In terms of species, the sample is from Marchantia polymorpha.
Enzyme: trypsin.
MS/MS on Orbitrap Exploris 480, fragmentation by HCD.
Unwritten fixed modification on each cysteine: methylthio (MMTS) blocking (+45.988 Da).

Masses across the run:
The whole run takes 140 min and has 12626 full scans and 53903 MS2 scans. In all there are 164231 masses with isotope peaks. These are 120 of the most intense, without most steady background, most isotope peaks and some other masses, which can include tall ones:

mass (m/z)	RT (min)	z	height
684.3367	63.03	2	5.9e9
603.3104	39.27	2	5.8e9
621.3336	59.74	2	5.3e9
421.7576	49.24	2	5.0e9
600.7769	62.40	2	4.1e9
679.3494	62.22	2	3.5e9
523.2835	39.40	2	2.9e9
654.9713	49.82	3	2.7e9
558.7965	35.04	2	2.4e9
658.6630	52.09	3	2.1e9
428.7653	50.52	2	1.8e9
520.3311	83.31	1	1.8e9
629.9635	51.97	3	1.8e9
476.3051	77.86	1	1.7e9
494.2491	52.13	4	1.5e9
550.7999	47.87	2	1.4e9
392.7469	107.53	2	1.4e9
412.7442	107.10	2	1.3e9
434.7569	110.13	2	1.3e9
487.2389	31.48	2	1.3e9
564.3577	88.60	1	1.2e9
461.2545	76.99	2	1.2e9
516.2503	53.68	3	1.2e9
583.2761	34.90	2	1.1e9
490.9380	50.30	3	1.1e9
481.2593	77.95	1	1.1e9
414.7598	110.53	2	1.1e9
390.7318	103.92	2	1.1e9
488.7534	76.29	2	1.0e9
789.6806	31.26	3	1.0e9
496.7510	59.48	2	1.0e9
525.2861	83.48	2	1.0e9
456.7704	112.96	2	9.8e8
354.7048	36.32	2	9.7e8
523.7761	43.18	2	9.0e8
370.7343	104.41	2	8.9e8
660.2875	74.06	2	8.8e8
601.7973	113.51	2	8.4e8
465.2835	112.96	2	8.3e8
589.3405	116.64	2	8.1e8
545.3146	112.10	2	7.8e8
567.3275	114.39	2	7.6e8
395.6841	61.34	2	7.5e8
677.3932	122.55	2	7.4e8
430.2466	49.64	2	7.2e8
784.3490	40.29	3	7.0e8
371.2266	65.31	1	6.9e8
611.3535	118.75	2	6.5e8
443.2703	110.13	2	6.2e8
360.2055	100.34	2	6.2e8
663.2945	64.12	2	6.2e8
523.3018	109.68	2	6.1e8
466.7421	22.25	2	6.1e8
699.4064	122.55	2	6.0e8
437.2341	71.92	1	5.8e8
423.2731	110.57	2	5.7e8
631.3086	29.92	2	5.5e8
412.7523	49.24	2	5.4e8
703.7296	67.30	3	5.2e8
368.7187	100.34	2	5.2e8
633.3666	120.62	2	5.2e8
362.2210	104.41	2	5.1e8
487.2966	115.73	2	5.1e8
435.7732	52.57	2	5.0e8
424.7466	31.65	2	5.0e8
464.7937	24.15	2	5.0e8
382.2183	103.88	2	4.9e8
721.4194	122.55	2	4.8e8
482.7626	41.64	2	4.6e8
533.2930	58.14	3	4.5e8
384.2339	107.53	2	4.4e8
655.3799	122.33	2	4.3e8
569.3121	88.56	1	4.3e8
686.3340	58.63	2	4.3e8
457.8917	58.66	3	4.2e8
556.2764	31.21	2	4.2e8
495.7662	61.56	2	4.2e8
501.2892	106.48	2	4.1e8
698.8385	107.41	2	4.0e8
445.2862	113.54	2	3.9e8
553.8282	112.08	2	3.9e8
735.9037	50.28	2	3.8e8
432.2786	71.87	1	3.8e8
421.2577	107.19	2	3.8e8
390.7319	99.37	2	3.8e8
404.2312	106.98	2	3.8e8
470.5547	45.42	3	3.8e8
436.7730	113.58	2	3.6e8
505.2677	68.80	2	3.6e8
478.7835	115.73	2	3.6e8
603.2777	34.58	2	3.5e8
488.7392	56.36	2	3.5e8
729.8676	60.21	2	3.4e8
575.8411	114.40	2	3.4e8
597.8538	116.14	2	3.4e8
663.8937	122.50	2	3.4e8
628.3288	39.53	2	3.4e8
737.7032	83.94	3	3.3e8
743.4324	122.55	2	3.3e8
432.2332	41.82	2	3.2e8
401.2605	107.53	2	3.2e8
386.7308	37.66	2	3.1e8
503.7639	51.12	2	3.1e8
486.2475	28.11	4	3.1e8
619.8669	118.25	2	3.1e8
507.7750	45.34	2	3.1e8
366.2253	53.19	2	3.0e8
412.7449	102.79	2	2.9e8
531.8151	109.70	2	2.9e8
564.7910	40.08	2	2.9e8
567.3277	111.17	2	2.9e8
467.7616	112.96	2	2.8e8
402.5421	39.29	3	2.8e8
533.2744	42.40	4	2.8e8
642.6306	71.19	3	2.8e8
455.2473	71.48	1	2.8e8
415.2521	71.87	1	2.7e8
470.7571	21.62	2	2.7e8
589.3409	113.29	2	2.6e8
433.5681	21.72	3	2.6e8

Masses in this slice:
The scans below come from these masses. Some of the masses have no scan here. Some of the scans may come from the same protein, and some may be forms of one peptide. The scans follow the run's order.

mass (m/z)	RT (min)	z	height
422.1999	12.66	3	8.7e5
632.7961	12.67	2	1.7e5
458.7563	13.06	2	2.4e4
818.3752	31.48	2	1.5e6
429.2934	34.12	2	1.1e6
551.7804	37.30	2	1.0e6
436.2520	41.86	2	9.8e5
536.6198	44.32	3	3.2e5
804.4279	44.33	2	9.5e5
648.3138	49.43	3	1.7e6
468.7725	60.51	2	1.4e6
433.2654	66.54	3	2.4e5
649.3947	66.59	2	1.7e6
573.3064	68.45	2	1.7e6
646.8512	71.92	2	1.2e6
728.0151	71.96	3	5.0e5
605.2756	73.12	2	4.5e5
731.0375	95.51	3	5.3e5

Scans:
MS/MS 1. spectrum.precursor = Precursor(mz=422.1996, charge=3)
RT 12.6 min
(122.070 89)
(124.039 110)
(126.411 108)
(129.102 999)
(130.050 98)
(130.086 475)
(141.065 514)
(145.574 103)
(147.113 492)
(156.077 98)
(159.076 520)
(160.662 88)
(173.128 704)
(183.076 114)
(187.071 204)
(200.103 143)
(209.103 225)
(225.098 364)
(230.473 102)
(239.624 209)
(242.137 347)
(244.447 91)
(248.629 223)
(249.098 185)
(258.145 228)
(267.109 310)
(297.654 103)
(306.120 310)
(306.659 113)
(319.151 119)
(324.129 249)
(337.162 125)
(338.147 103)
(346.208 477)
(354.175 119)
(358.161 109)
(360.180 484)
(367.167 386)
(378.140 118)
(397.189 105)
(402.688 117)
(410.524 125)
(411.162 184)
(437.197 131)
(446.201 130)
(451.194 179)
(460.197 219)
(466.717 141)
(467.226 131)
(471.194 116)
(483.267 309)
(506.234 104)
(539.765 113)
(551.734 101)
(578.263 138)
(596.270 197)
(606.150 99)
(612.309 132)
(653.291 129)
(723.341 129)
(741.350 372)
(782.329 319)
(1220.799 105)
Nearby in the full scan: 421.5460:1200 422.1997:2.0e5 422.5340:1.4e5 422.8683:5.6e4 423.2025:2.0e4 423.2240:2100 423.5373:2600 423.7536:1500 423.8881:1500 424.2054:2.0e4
Best match: GEHSLEEHAQK (prob. 99%)
Protein: Tr-type G domain-containing protein (Mp_1g00820, A0AAF6AK27)
Labelled peaks: y1-H2O = 129.102 | y1-NH3 = 130.086 | y1 = 147.113 | a2 = 159.076 | b2 = 187.071 | internal AQ = 200.103 | internal HA = 209.103 | internal HS = 225.098 | y4^2+ = 242.137 | internal EH-H2O = 249.098 | y2-NH3 = 258.145 | internal EH = 267.109 | y5-H2O^2+ = 297.654 | b3-H2O = 306.120 | y5^2+ = 306.659 | b3 = 324.129 | internal HAQ = 337.162 | internal EHA = 338.147 | y3 = 346.208 | y9^3+ = 360.180 | b4 = 411.162 | b8-H2O^2+ = 451.194 | b8^2+ = 460.197 | internal EHSL = 467.226 | y4 = 483.267 | b5-H2O = 506.234 | y9^2+ = 539.765 | y5 = 612.309 | b6 = 653.291 | y6-H2O = 723.341 | y6 = 741.350 | b7 = 782.329

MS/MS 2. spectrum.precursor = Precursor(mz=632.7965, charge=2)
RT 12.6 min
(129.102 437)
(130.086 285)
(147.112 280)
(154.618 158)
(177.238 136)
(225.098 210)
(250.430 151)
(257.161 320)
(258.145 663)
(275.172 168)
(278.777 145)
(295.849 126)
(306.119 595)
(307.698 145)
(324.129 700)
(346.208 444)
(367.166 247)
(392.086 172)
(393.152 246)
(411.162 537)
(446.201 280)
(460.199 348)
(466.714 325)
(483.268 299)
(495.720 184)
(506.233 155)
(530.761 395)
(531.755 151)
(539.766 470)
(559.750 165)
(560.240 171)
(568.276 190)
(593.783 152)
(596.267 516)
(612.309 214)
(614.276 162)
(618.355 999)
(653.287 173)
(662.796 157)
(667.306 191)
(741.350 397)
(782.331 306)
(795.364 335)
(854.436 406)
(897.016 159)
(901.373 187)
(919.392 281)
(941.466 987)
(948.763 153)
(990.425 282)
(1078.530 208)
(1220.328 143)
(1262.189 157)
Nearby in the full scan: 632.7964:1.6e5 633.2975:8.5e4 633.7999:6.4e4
Same neutral mass as scan 1, at another charge and at about the same time. Recurring here: that scan's b7, b8^2+, y1, y3, y4, y5, y6 and y9^2+.
Best match: GEHSLEEHAQK (prob. 99%)
Protein: Tr-type G domain-containing protein (Mp_1g00820, A0AAF6AK27)
Labelled peaks: y1-H2O = 129.102 | y1-NH3 = 130.086 | y1 = 147.112 | internal HS = 225.098 | y2-H2O = 257.161 | y2-NH3 = 258.145 | y2 = 275.172 | b3-H2O = 306.119 | b3 = 324.129 | y3 = 346.208 | b4-H2O = 393.152 | b4 = 411.162 | b8^2+ = 460.199 | y4 = 483.268 | b9^2+ = 495.720 | b5-H2O = 506.233 | y9-H2O^2+ = 530.761 | y9^2+ = 539.766 | b10^2+ = 559.750 | y5 = 612.309 | b6 = 653.287 | y6 = 741.350 | b7 = 782.331 | y7 = 854.436 | b8-H2O = 901.373 | b8 = 919.392 | y8 = 941.466 | b9 = 990.425 | y9 = 1078.530

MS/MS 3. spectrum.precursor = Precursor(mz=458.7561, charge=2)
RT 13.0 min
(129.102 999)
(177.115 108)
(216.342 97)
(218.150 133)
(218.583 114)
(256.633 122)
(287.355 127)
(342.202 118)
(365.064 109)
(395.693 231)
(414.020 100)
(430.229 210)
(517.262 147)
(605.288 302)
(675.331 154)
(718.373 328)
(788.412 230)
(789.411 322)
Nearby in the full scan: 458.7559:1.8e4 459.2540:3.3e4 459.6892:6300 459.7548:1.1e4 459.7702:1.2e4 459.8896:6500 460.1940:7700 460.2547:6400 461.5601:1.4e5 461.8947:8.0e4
Best match: KLSASPDAK (prob. 95%)
Protein: FAD/NAD(P)-binding domain-containing protein (AXG93_3833s1250, A0A176VN79)
Labelled peaks: y1-H2O = 129.102 | y2 = 218.150 | y4 = 430.229 | y5 = 517.262 | y7 = 675.331 | y8 = 788.412

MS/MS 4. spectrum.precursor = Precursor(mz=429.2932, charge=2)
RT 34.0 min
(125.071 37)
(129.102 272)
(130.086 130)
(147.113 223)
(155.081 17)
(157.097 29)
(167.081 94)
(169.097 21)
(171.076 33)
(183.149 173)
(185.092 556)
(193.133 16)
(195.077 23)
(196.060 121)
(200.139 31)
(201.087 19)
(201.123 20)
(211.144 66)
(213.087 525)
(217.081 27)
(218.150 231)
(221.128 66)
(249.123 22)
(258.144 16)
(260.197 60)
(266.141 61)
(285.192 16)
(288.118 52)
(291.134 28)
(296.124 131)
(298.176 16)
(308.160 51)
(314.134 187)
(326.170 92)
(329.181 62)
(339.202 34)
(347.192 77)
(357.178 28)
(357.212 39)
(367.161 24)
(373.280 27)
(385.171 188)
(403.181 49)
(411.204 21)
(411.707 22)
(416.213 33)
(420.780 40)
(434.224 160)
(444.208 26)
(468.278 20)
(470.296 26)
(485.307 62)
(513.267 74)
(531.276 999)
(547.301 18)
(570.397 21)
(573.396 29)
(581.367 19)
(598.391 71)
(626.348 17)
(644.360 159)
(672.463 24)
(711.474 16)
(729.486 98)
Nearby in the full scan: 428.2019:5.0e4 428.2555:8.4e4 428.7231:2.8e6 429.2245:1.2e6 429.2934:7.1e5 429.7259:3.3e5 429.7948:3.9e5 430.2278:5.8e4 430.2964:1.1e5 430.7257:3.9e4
Best match: KGVTVILK (prob. 90%)
Protein: FAD/NAD(P)-binding domain-containing protein (AXG93_3833s1250, A0A176VN79)
Labelled peaks: y1-H2O = 129.102 | y1-NH3 = 130.086 | y1 = 147.113 | b2-NH3 = 169.097 | y2 = 260.197 | b3 = 285.192 | y3 = 373.280 | precursor-NH3^2+ = 420.780 | b5-NH3 = 468.278 | b5 = 485.307 | a6 = 570.397 | y5 = 573.396 | b6-NH3 = 581.367 | b6 = 598.391 | y6 = 672.463 | b7 = 711.474 | y7 = 729.486

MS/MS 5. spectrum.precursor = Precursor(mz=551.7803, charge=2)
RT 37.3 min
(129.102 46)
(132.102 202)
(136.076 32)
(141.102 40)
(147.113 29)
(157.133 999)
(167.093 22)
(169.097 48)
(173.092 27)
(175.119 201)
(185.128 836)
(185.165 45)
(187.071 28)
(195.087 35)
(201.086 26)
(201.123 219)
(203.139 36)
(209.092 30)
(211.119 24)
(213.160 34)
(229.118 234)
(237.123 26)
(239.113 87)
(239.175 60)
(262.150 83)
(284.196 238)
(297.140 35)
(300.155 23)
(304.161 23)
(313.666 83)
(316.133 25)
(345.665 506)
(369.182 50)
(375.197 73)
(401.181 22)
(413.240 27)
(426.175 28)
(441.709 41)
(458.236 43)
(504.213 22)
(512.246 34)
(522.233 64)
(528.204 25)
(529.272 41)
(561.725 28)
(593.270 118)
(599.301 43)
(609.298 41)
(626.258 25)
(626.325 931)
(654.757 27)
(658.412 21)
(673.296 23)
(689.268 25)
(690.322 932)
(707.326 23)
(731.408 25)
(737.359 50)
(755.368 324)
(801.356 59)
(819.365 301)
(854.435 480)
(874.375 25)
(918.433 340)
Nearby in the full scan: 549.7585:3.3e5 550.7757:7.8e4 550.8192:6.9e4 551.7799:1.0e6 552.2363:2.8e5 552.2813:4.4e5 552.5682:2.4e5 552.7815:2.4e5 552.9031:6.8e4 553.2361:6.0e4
Best match: AIVEPAM[+15.9949]AER (prob. 99%)
Protein: FAD/NAD(P)-binding domain-containing protein (AXG93_3833s1250, A0A176VN79)
Labelled peaks: internal PA-CO = 141.102 | a2 = 157.133 | internal PA = 169.097 | internal AE-CO = 173.092 | y1 = 175.119 | b2 = 185.128 | internal IV-CO = 185.165 | internal AE = 201.086 | internal VE-CO = 201.123 | internal IV = 213.160 | internal VE = 229.118 | b3 = 284.196 | y5^2+ = 297.140 | y2 = 304.161 | y6-CH4SO^2+ = 313.666 | internal PAM[+15.9949] = 316.133 | y6^2+ = 345.665 | y3 = 375.197 | y7-H2O^2+ = 401.181 | b4 = 413.240 | y4-CH4SO = 458.236 | y4 = 522.233 | y5-CH4SO = 529.272 | y5 = 593.270 | y6-CH4SO = 626.325 | y6-NH3 = 673.296 | y6 = 690.322 | y7-CH4SO = 755.368 | y7-H2O = 801.356 | y7 = 819.365 | y8-CH4SO = 854.435 | y8 = 918.433

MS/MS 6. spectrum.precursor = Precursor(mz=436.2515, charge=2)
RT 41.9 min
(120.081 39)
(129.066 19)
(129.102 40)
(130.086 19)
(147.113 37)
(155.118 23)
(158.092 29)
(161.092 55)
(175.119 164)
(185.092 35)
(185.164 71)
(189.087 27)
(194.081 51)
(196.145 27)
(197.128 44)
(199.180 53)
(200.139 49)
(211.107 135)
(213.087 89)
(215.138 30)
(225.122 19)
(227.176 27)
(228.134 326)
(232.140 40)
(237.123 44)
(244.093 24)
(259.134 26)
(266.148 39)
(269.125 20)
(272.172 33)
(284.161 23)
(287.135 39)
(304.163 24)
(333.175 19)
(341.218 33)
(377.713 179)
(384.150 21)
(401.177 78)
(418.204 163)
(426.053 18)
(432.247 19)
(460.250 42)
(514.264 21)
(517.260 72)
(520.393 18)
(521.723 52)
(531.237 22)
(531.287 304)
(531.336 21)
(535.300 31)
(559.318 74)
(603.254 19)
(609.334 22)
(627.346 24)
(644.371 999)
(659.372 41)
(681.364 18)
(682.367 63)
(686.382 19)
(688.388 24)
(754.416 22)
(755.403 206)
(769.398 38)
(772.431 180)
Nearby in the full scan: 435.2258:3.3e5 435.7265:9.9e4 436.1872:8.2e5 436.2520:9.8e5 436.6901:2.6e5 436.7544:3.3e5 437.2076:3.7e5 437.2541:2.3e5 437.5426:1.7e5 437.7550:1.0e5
Best match: VQLINER (prob. 98%)
Protein: Kinesin motor domain-containing protein (AXG93_638s1310, A0A176W645)
Labelled peaks: y1-NH3 = 158.092 | y1 = 175.119 | internal LI-CO = 199.180 | a2 = 200.139 | b2-NH3 = 211.107 | internal LI = 227.176 | b2 = 228.134 | internal NE = 244.093 | y4^2+ = 266.148 | y2-NH3 = 287.135 | y2 = 304.163 | b3 = 341.218 | y6-H2O^2+ = 377.713 | y3-NH3 = 401.177 | y3 = 418.204 | y4-NH3 = 514.264 | y4 = 531.287 | y5-NH3 = 627.346 | y5 = 644.371 | y6-H2O = 754.416 | y6-NH3 = 755.403 | y6 = 772.431

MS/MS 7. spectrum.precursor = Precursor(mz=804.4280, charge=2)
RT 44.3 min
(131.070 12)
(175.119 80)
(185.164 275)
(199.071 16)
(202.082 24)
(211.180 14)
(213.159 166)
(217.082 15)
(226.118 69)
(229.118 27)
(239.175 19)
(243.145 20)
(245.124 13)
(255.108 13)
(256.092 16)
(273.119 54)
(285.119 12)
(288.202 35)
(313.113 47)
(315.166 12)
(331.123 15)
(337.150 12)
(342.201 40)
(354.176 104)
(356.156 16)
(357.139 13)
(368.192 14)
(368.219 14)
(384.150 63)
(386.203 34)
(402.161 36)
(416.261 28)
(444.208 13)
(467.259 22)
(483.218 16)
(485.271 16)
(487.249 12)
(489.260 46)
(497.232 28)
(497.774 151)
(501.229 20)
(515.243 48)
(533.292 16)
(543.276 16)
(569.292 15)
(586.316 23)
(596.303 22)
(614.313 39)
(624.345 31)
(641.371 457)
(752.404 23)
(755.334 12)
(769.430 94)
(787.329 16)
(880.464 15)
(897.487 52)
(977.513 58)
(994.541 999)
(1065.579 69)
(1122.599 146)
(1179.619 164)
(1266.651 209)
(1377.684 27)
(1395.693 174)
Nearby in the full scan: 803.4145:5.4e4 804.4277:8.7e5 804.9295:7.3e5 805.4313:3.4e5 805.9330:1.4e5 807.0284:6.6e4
Best match: LVESGGAPQQPQQIR (prob. 99%)
Protein: Cation efflux protein cytoplasmic domain-containing protein (AXG93_1617s1160, A0A176W7Y2)
Labelled peaks: y1 = 175.119 | a2 = 185.164 | internal ES-H2O = 199.071 | internal SGG = 202.082 | b2 = 213.159 | internal ES = 217.082 | internal PQ = 226.118 | internal VE = 229.118 | internal SGGA = 273.119 | y2 = 288.202 | internal ESGG = 331.123 | b3 = 342.201 | internal PQQ = 354.176 | y3 = 416.261 | internal PQQI = 467.259 | y8-NH3^2+ = 489.260 | y8^2+ = 497.774 | y9^2+ = 533.292 | b6 = 543.276 | a7 = 586.316 | b7-H2O = 596.303 | b7 = 614.313 | y5-NH3 = 624.345 | y5 = 641.371 | y6-NH3 = 752.404 | y6 = 769.430 | y7-NH3 = 880.464 | y7 = 897.487 | y8-NH3 = 977.513 | y8 = 994.541 | y9 = 1065.579 | y10 = 1122.599 | y11 = 1179.619 | y12 = 1266.651 | y13-H2O = 1377.684 | y13 = 1395.693

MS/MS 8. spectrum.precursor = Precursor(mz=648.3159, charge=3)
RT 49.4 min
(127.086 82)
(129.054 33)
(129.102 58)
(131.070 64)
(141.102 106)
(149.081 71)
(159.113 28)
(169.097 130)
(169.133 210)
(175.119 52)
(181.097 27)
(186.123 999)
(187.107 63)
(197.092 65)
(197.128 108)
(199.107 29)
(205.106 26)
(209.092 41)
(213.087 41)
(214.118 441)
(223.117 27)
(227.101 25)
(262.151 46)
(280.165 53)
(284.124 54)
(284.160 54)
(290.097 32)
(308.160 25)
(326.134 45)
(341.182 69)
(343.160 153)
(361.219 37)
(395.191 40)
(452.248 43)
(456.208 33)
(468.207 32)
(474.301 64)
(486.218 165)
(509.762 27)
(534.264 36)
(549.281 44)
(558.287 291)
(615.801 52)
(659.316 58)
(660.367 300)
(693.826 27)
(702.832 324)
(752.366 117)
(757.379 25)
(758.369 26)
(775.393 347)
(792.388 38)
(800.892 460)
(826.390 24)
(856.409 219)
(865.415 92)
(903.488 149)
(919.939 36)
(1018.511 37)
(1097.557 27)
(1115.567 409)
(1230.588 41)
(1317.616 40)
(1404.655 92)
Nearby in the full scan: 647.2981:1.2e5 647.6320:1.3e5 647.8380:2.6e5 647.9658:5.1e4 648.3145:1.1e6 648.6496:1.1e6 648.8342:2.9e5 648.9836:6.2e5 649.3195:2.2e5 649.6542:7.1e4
Best match: no confident match

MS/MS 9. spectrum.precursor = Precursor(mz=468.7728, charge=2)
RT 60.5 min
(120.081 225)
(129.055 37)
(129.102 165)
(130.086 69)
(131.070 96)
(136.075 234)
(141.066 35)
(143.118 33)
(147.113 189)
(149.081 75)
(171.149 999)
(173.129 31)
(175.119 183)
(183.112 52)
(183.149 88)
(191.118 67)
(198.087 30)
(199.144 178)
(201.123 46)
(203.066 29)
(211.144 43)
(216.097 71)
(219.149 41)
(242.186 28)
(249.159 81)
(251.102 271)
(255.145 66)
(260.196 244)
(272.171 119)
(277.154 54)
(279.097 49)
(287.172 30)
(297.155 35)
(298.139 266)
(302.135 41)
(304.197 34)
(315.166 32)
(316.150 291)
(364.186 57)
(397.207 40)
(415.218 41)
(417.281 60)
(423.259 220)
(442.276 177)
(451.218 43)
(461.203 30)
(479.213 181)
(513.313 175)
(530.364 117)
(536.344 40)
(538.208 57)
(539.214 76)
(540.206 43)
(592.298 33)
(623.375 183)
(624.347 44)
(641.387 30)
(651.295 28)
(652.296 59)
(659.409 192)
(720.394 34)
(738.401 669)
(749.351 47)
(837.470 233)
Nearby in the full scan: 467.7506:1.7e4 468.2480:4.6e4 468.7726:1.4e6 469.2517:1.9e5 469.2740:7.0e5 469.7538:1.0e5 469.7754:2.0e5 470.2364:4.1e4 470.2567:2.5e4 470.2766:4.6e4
Best match: VVDSLYLK (prob. 99%)
Protein: PCI domain-containing protein (Mp_1g05550, A0AAF6ALV2)
Labelled peaks: y1-H2O = 129.102 | y1-NH3 = 130.086 | imm Y = 136.075 | y1 = 147.113 | a2 = 171.149 | internal SL-CO = 173.129 | internal SL-H2O = 183.112 | b2 = 199.144 | internal SL = 201.123 | internal DS = 203.066 | y2-H2O = 242.186 | internal LY-CO = 249.159 | y2 = 260.196 | internal LY = 277.154 | internal DSL-H2O = 298.139 | internal VDS = 302.135 | internal DSL = 316.150 | internal SLY = 364.186 | internal VDSL = 415.218 | y3 = 423.259 | internal DSLY = 479.213 | y4 = 536.344 | y5 = 623.375 | y6-H2O = 720.394 | y6 = 738.401 | y7 = 837.470

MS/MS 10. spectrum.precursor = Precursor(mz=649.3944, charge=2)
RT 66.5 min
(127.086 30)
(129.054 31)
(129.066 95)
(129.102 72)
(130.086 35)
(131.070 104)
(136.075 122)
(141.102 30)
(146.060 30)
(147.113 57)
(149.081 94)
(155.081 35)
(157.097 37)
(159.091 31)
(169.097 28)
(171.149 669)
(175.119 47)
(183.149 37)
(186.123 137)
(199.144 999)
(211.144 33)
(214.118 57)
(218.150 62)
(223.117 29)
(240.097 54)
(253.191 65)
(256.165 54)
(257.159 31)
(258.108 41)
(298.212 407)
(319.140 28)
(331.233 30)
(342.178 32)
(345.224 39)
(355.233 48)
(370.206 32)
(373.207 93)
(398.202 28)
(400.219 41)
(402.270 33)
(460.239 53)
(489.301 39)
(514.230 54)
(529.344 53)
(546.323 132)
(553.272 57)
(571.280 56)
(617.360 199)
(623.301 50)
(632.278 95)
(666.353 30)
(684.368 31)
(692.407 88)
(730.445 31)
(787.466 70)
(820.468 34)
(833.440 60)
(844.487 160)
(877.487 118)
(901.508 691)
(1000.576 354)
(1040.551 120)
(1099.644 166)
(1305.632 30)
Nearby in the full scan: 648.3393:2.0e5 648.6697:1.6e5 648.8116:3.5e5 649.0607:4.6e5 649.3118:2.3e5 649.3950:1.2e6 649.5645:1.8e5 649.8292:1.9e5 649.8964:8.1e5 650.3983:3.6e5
Best match: VVVVGGGIAGSAIAK (prob. 99%)
Protein: FAD/NAD(P)-binding domain-containing protein (AXG93_3833s1250, A0A176VN79)
Labelled peaks: internal AG = 129.066 | y1-H2O = 129.102 | y1-NH3 = 130.086 | y1 = 147.113 | internal VG = 157.097 | a2 = 171.149 | b2 = 199.144 | internal VGG = 214.118 | y2 = 218.150 | internal VVG = 256.165 | b3 = 298.212 | y3 = 331.233 | internal VVVG = 355.233 | y4 = 402.270 | y5 = 489.301 | y6 = 546.323 | y7 = 617.360 | y8 = 730.445 | y9 = 787.466 | y10 = 844.487 | y11 = 901.508 | y12 = 1000.576 | y13 = 1099.644

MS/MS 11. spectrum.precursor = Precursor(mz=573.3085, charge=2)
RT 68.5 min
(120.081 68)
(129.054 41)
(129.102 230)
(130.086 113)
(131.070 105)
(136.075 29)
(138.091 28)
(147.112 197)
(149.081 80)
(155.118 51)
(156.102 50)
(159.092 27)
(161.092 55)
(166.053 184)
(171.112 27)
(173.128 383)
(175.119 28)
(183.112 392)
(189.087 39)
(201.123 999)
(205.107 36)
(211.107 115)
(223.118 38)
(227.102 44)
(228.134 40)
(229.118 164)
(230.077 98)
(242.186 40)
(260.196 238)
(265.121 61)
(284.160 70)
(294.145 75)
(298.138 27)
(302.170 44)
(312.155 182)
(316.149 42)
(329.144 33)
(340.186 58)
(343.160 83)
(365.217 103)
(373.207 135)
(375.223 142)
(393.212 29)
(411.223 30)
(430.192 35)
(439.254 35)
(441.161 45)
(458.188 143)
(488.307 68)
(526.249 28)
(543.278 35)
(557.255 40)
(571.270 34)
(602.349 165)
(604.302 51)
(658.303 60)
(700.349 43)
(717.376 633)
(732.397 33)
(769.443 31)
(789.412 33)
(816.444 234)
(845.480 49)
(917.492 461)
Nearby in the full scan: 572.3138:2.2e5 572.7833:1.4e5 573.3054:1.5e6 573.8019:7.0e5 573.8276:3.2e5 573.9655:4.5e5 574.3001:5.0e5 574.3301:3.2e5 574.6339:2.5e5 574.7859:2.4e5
Best match: EVTVDNLDLK (prob. 90%)
Protein: Protein phosphatase (AXG93_4225s1020, A0A176WRR0)
Labelled peaks: y1-H2O = 129.102 | y1-NH3 = 130.086 | y1 = 147.112 | a2 = 201.123 | b2-H2O = 211.107 | internal NL = 228.134 | b2 = 229.118 | internal DN = 230.077 | y2-H2O = 242.186 | y2 = 260.196 | internal TVD-H2O = 298.138 | a3 = 302.170 | b3-H2O = 312.155 | internal TVD = 316.149 | internal VDN = 329.144 | internal DNL = 343.160 | y3 = 375.223 | b4-H2O = 411.223 | internal TVDN = 430.192 | internal DNLD = 458.188 | y4 = 488.307 | b5-H2O = 526.249 | y5 = 602.349 | b6 = 658.303 | y6-NH3 = 700.349 | y6 = 717.376 | y7 = 816.444 | y8 = 917.492
Probable co-eluting peptide: TSILKPEIVM[+15.9949] [z=2] - y1 = 166.053 | b2 = 189.087 | y2 = 265.121 | y5 = 604.302 | y6 = 732.397 | b7 = 769.443 | y7 = 845.480

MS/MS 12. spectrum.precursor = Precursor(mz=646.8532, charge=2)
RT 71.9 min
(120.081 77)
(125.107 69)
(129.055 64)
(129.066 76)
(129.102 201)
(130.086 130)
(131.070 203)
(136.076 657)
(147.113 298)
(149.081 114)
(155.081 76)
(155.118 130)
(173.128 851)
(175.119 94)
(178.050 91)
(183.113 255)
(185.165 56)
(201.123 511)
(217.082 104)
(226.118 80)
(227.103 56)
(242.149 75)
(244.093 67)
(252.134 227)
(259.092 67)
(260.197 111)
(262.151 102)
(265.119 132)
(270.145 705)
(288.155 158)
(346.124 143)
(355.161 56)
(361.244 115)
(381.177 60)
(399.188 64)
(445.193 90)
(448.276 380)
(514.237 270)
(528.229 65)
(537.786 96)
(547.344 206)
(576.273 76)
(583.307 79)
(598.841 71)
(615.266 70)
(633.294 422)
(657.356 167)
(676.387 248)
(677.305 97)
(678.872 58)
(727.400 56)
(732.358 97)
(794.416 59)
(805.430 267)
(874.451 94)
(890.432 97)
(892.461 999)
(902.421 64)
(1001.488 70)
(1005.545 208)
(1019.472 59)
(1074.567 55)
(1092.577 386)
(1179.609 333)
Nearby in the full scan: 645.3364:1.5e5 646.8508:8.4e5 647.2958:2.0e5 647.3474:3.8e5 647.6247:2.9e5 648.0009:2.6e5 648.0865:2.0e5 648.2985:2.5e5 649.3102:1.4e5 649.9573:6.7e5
Best match: LSSLSEEVSTLK (prob. 90%)
Protein: Kinesin motor domain-containing protein (AXG93_638s1310, A0A176W645)
Labelled peaks: y1-H2O = 129.102 | y1-NH3 = 130.086 | y1 = 147.113 | a2 = 173.128 | b2-H2O = 183.113 | b2 = 201.123 | internal SE = 217.082 | internal EE = 259.092 | y2 = 260.197 | b3-H2O = 270.145 | b3 = 288.155 | internal SEE = 346.124 | y3 = 361.244 | internal SEEV = 445.193 | y4 = 448.276 | y10-H2O^2+ = 537.786 | y5 = 547.344 | y6 = 676.387 | y7 = 805.430 | y8-H2O = 874.451 | y8 = 892.461 | y9 = 1005.545 | y10-H2O = 1074.567 | y10 = 1092.577 | y11 = 1179.609

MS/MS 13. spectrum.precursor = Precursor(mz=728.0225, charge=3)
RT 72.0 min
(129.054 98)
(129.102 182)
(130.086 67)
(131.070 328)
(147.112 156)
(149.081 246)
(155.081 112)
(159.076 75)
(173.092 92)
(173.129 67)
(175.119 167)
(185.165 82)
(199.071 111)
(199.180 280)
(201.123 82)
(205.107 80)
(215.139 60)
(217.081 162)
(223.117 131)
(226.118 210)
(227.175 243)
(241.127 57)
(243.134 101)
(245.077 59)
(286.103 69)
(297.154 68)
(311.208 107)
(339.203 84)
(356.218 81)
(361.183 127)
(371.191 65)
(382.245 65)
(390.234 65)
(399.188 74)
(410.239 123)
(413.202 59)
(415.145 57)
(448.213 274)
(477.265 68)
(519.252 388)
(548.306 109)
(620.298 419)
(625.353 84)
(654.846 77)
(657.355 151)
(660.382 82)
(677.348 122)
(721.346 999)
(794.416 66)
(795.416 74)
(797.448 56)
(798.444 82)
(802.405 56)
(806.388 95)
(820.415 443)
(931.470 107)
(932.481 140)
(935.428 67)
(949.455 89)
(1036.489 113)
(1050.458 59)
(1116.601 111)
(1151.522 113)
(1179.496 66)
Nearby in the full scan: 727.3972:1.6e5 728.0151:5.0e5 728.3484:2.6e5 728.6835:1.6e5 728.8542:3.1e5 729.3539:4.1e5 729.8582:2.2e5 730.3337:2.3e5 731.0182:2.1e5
Best match: ILESTVESATDSEVTTASGER (prob. 90%)
Protein: FAD/NAD(P)-binding domain-containing protein (AXG93_3833s1250, A0A176VN79)
Labelled peaks: internal AT-H2O = 155.081 | internal SA = 159.076 | internal AT = 173.092 | internal TV-CO = 173.129 | y1 = 175.119 | internal ES-H2O = 199.071 | a2 = 199.180 | internal TV = 201.123 | internal LE-CO = 215.139 | internal ES = 217.081 | b2 = 227.175 | internal LE = 243.134 | b3 = 356.218 | y3 = 361.183 | y4 = 448.213 | y5 = 519.252 | y6 = 620.298 | b6-H2O = 625.353 | y7 = 721.346 | y8-H2O = 802.405 | y8 = 820.415 | y9 = 949.455 | y10 = 1036.489 | y11 = 1151.522

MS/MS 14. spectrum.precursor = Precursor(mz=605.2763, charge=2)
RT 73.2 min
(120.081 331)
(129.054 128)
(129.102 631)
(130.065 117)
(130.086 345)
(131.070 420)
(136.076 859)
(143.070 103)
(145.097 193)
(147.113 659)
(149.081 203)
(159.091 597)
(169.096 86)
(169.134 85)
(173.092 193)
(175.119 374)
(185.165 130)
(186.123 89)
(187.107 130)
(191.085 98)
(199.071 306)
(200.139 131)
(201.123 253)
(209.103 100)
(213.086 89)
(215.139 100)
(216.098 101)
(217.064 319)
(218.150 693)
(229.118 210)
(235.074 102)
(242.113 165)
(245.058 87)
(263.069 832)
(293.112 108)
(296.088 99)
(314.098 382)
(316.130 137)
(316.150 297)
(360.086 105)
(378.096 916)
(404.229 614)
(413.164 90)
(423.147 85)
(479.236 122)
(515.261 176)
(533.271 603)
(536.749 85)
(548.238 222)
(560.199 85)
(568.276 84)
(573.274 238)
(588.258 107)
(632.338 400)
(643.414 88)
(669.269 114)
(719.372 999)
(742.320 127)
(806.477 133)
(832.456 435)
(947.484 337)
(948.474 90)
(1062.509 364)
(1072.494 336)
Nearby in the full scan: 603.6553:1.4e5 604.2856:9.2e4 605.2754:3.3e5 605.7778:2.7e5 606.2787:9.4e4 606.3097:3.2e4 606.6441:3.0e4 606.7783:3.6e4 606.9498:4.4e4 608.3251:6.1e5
Best match: M[+15.9949]DDLSVEWAK (prob. 99%)
Protein: Tr-type G domain-containing protein (Mp_1g00820, A0AAF6AK27)
Labelled peaks: y1-H2O = 129.102 | y1-NH3 = 130.086 | y1 = 147.113 | imm W = 159.091 | internal SV-H2O = 169.096 | internal SV = 187.107 | b2-CH4SO = 199.071 | y2-H2O = 200.139 | y2-NH3 = 201.123 | y2 = 218.150 | internal DL = 229.118 | a2 = 235.074 | b2-H2O = 245.058 | b2 = 263.069 | b3-CH4SO = 314.098 | internal EW = 316.130 | internal DLS = 316.150 | b3-H2O = 360.086 | b3 = 378.096 | y3 = 404.229 | y4-H2O = 515.261 | y4 = 533.271 | b5-H2O = 560.199 | precursor-CH4SO^2+ = 573.274 | y5 = 632.338 | y6 = 719.372 | b7-CH4SO = 742.320 | y7 = 832.456 | y8 = 947.484 | y9 = 1062.509

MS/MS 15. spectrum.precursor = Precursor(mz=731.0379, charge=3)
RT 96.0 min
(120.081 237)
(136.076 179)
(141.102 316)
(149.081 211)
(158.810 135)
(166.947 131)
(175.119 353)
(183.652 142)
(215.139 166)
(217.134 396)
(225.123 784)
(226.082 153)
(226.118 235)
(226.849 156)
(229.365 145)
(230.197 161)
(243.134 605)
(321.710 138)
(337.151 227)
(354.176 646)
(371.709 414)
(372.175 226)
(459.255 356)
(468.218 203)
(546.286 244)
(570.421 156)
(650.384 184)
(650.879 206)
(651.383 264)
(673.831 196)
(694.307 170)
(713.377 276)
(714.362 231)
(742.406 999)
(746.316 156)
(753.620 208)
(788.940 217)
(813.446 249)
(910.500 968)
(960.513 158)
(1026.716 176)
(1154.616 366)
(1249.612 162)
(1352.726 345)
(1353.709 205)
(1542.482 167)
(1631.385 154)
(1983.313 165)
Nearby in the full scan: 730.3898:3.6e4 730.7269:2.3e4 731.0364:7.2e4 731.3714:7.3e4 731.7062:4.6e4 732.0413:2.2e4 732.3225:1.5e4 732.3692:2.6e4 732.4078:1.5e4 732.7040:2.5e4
Best match: [+42.0106]-SLENPQQPTPFPAPVSPQSK (prob. 90%)
Protein: PCI domain-containing protein (Mp_1g05550, A0AAF6ALV2)
Labelled peaks: imm F = 120.081 | a2 = 215.139 | b2-H2O = 225.123 | internal PQ = 226.118 | b2 = 243.134 | internal PQQ = 354.176 | y7^2+ = 371.709 | b3 = 372.175 | y4 = 459.255 | internal NPQQ = 468.218 | y5 = 546.286 | b6-NH3 = 694.307 | y7 = 742.406 | y8 = 813.446 | y9 = 910.500 | y11 = 1154.616 | y13 = 1352.726

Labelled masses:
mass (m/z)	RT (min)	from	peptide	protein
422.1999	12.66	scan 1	GEHSLEEHAQK	Tr-type G domain-containing protein (A0AAF6AK27)
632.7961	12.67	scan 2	GEHSLEEHAQK	Tr-type G domain-containing protein (A0AAF6AK27)
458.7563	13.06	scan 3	KLSASPDAK	FAD/NAD(P)-binding domain-containing protein (A0A176VN79)
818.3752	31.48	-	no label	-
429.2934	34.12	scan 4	KGVTVILK	FAD/NAD(P)-binding domain-containing protein (A0A176VN79)
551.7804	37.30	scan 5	AIVEPAM[+15.9949]AER	FAD/NAD(P)-binding domain-containing protein (A0A176VN79)
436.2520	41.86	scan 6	VQLINER	Kinesin motor domain-containing protein (A0A176W645)
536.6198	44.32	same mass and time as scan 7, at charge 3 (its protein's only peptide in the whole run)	LVESGGAPQQPQQIR	Cation efflux protein cytoplasmic domain-containing protein (A0A176W7Y2) (rests on one peptide)
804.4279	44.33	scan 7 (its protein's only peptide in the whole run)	LVESGGAPQQPQQIR	Cation efflux protein cytoplasmic domain-containing protein (A0A176W7Y2) (rests on one peptide)
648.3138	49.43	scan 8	no label	-
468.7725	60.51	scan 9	VVDSLYLK	PCI domain-containing protein (A0AAF6ALV2)
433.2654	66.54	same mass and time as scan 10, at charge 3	VVVVGGGIAGSAIAK	FAD/NAD(P)-binding domain-containing protein (A0A176VN79)
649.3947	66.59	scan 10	VVVVGGGIAGSAIAK	FAD/NAD(P)-binding domain-containing protein (A0A176VN79)
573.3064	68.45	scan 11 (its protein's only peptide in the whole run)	EVTVDNLDLK	Protein phosphatase (A0A176WRR0) (rests on one peptide)
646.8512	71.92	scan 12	LSSLSEEVSTLK	Kinesin motor domain-containing protein (A0A176W645)
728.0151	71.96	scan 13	ILESTVESATDSEVTTASGER	FAD/NAD(P)-binding domain-containing protein (A0A176VN79)
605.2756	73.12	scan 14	M[+15.9949]DDLSVEWAK	Tr-type G domain-containing protein (A0AAF6AK27)
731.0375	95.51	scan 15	[+42.0106]-SLENPQQPTPFPAPVSPQSK	PCI domain-containing protein (A0AAF6ALV2)

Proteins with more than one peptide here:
- Scans 1, 2 and 14: 2 peptides of Tr-type G domain-containing protein (Mp_1g00820, A0AAF6AK27). These scans cover residues 169-179 and 341-350 of its 624 residues.
- Scans 3, 4, 5, 10 and 13: 5 peptides of FAD/NAD(P)-binding domain-containing protein (AXG93_3833s1250, A0A176VN79). These scans cover residues 8-22, 48-57, 71-91, 187-194 and 297-305 of its 362 residues.
- Scans 6 and 12: 2 peptides of Kinesin motor domain-containing protein (AXG93_638s1310, A0A176W645). These scans cover residues 325-336 and 437-443 of its 1180 residues.
- Scans 9 and 15: 2 peptides of PCI domain-containing protein (Mp_1g05550, A0AAF6ALV2). These scans cover residues 2-21 and 445-452 of its 458 residues.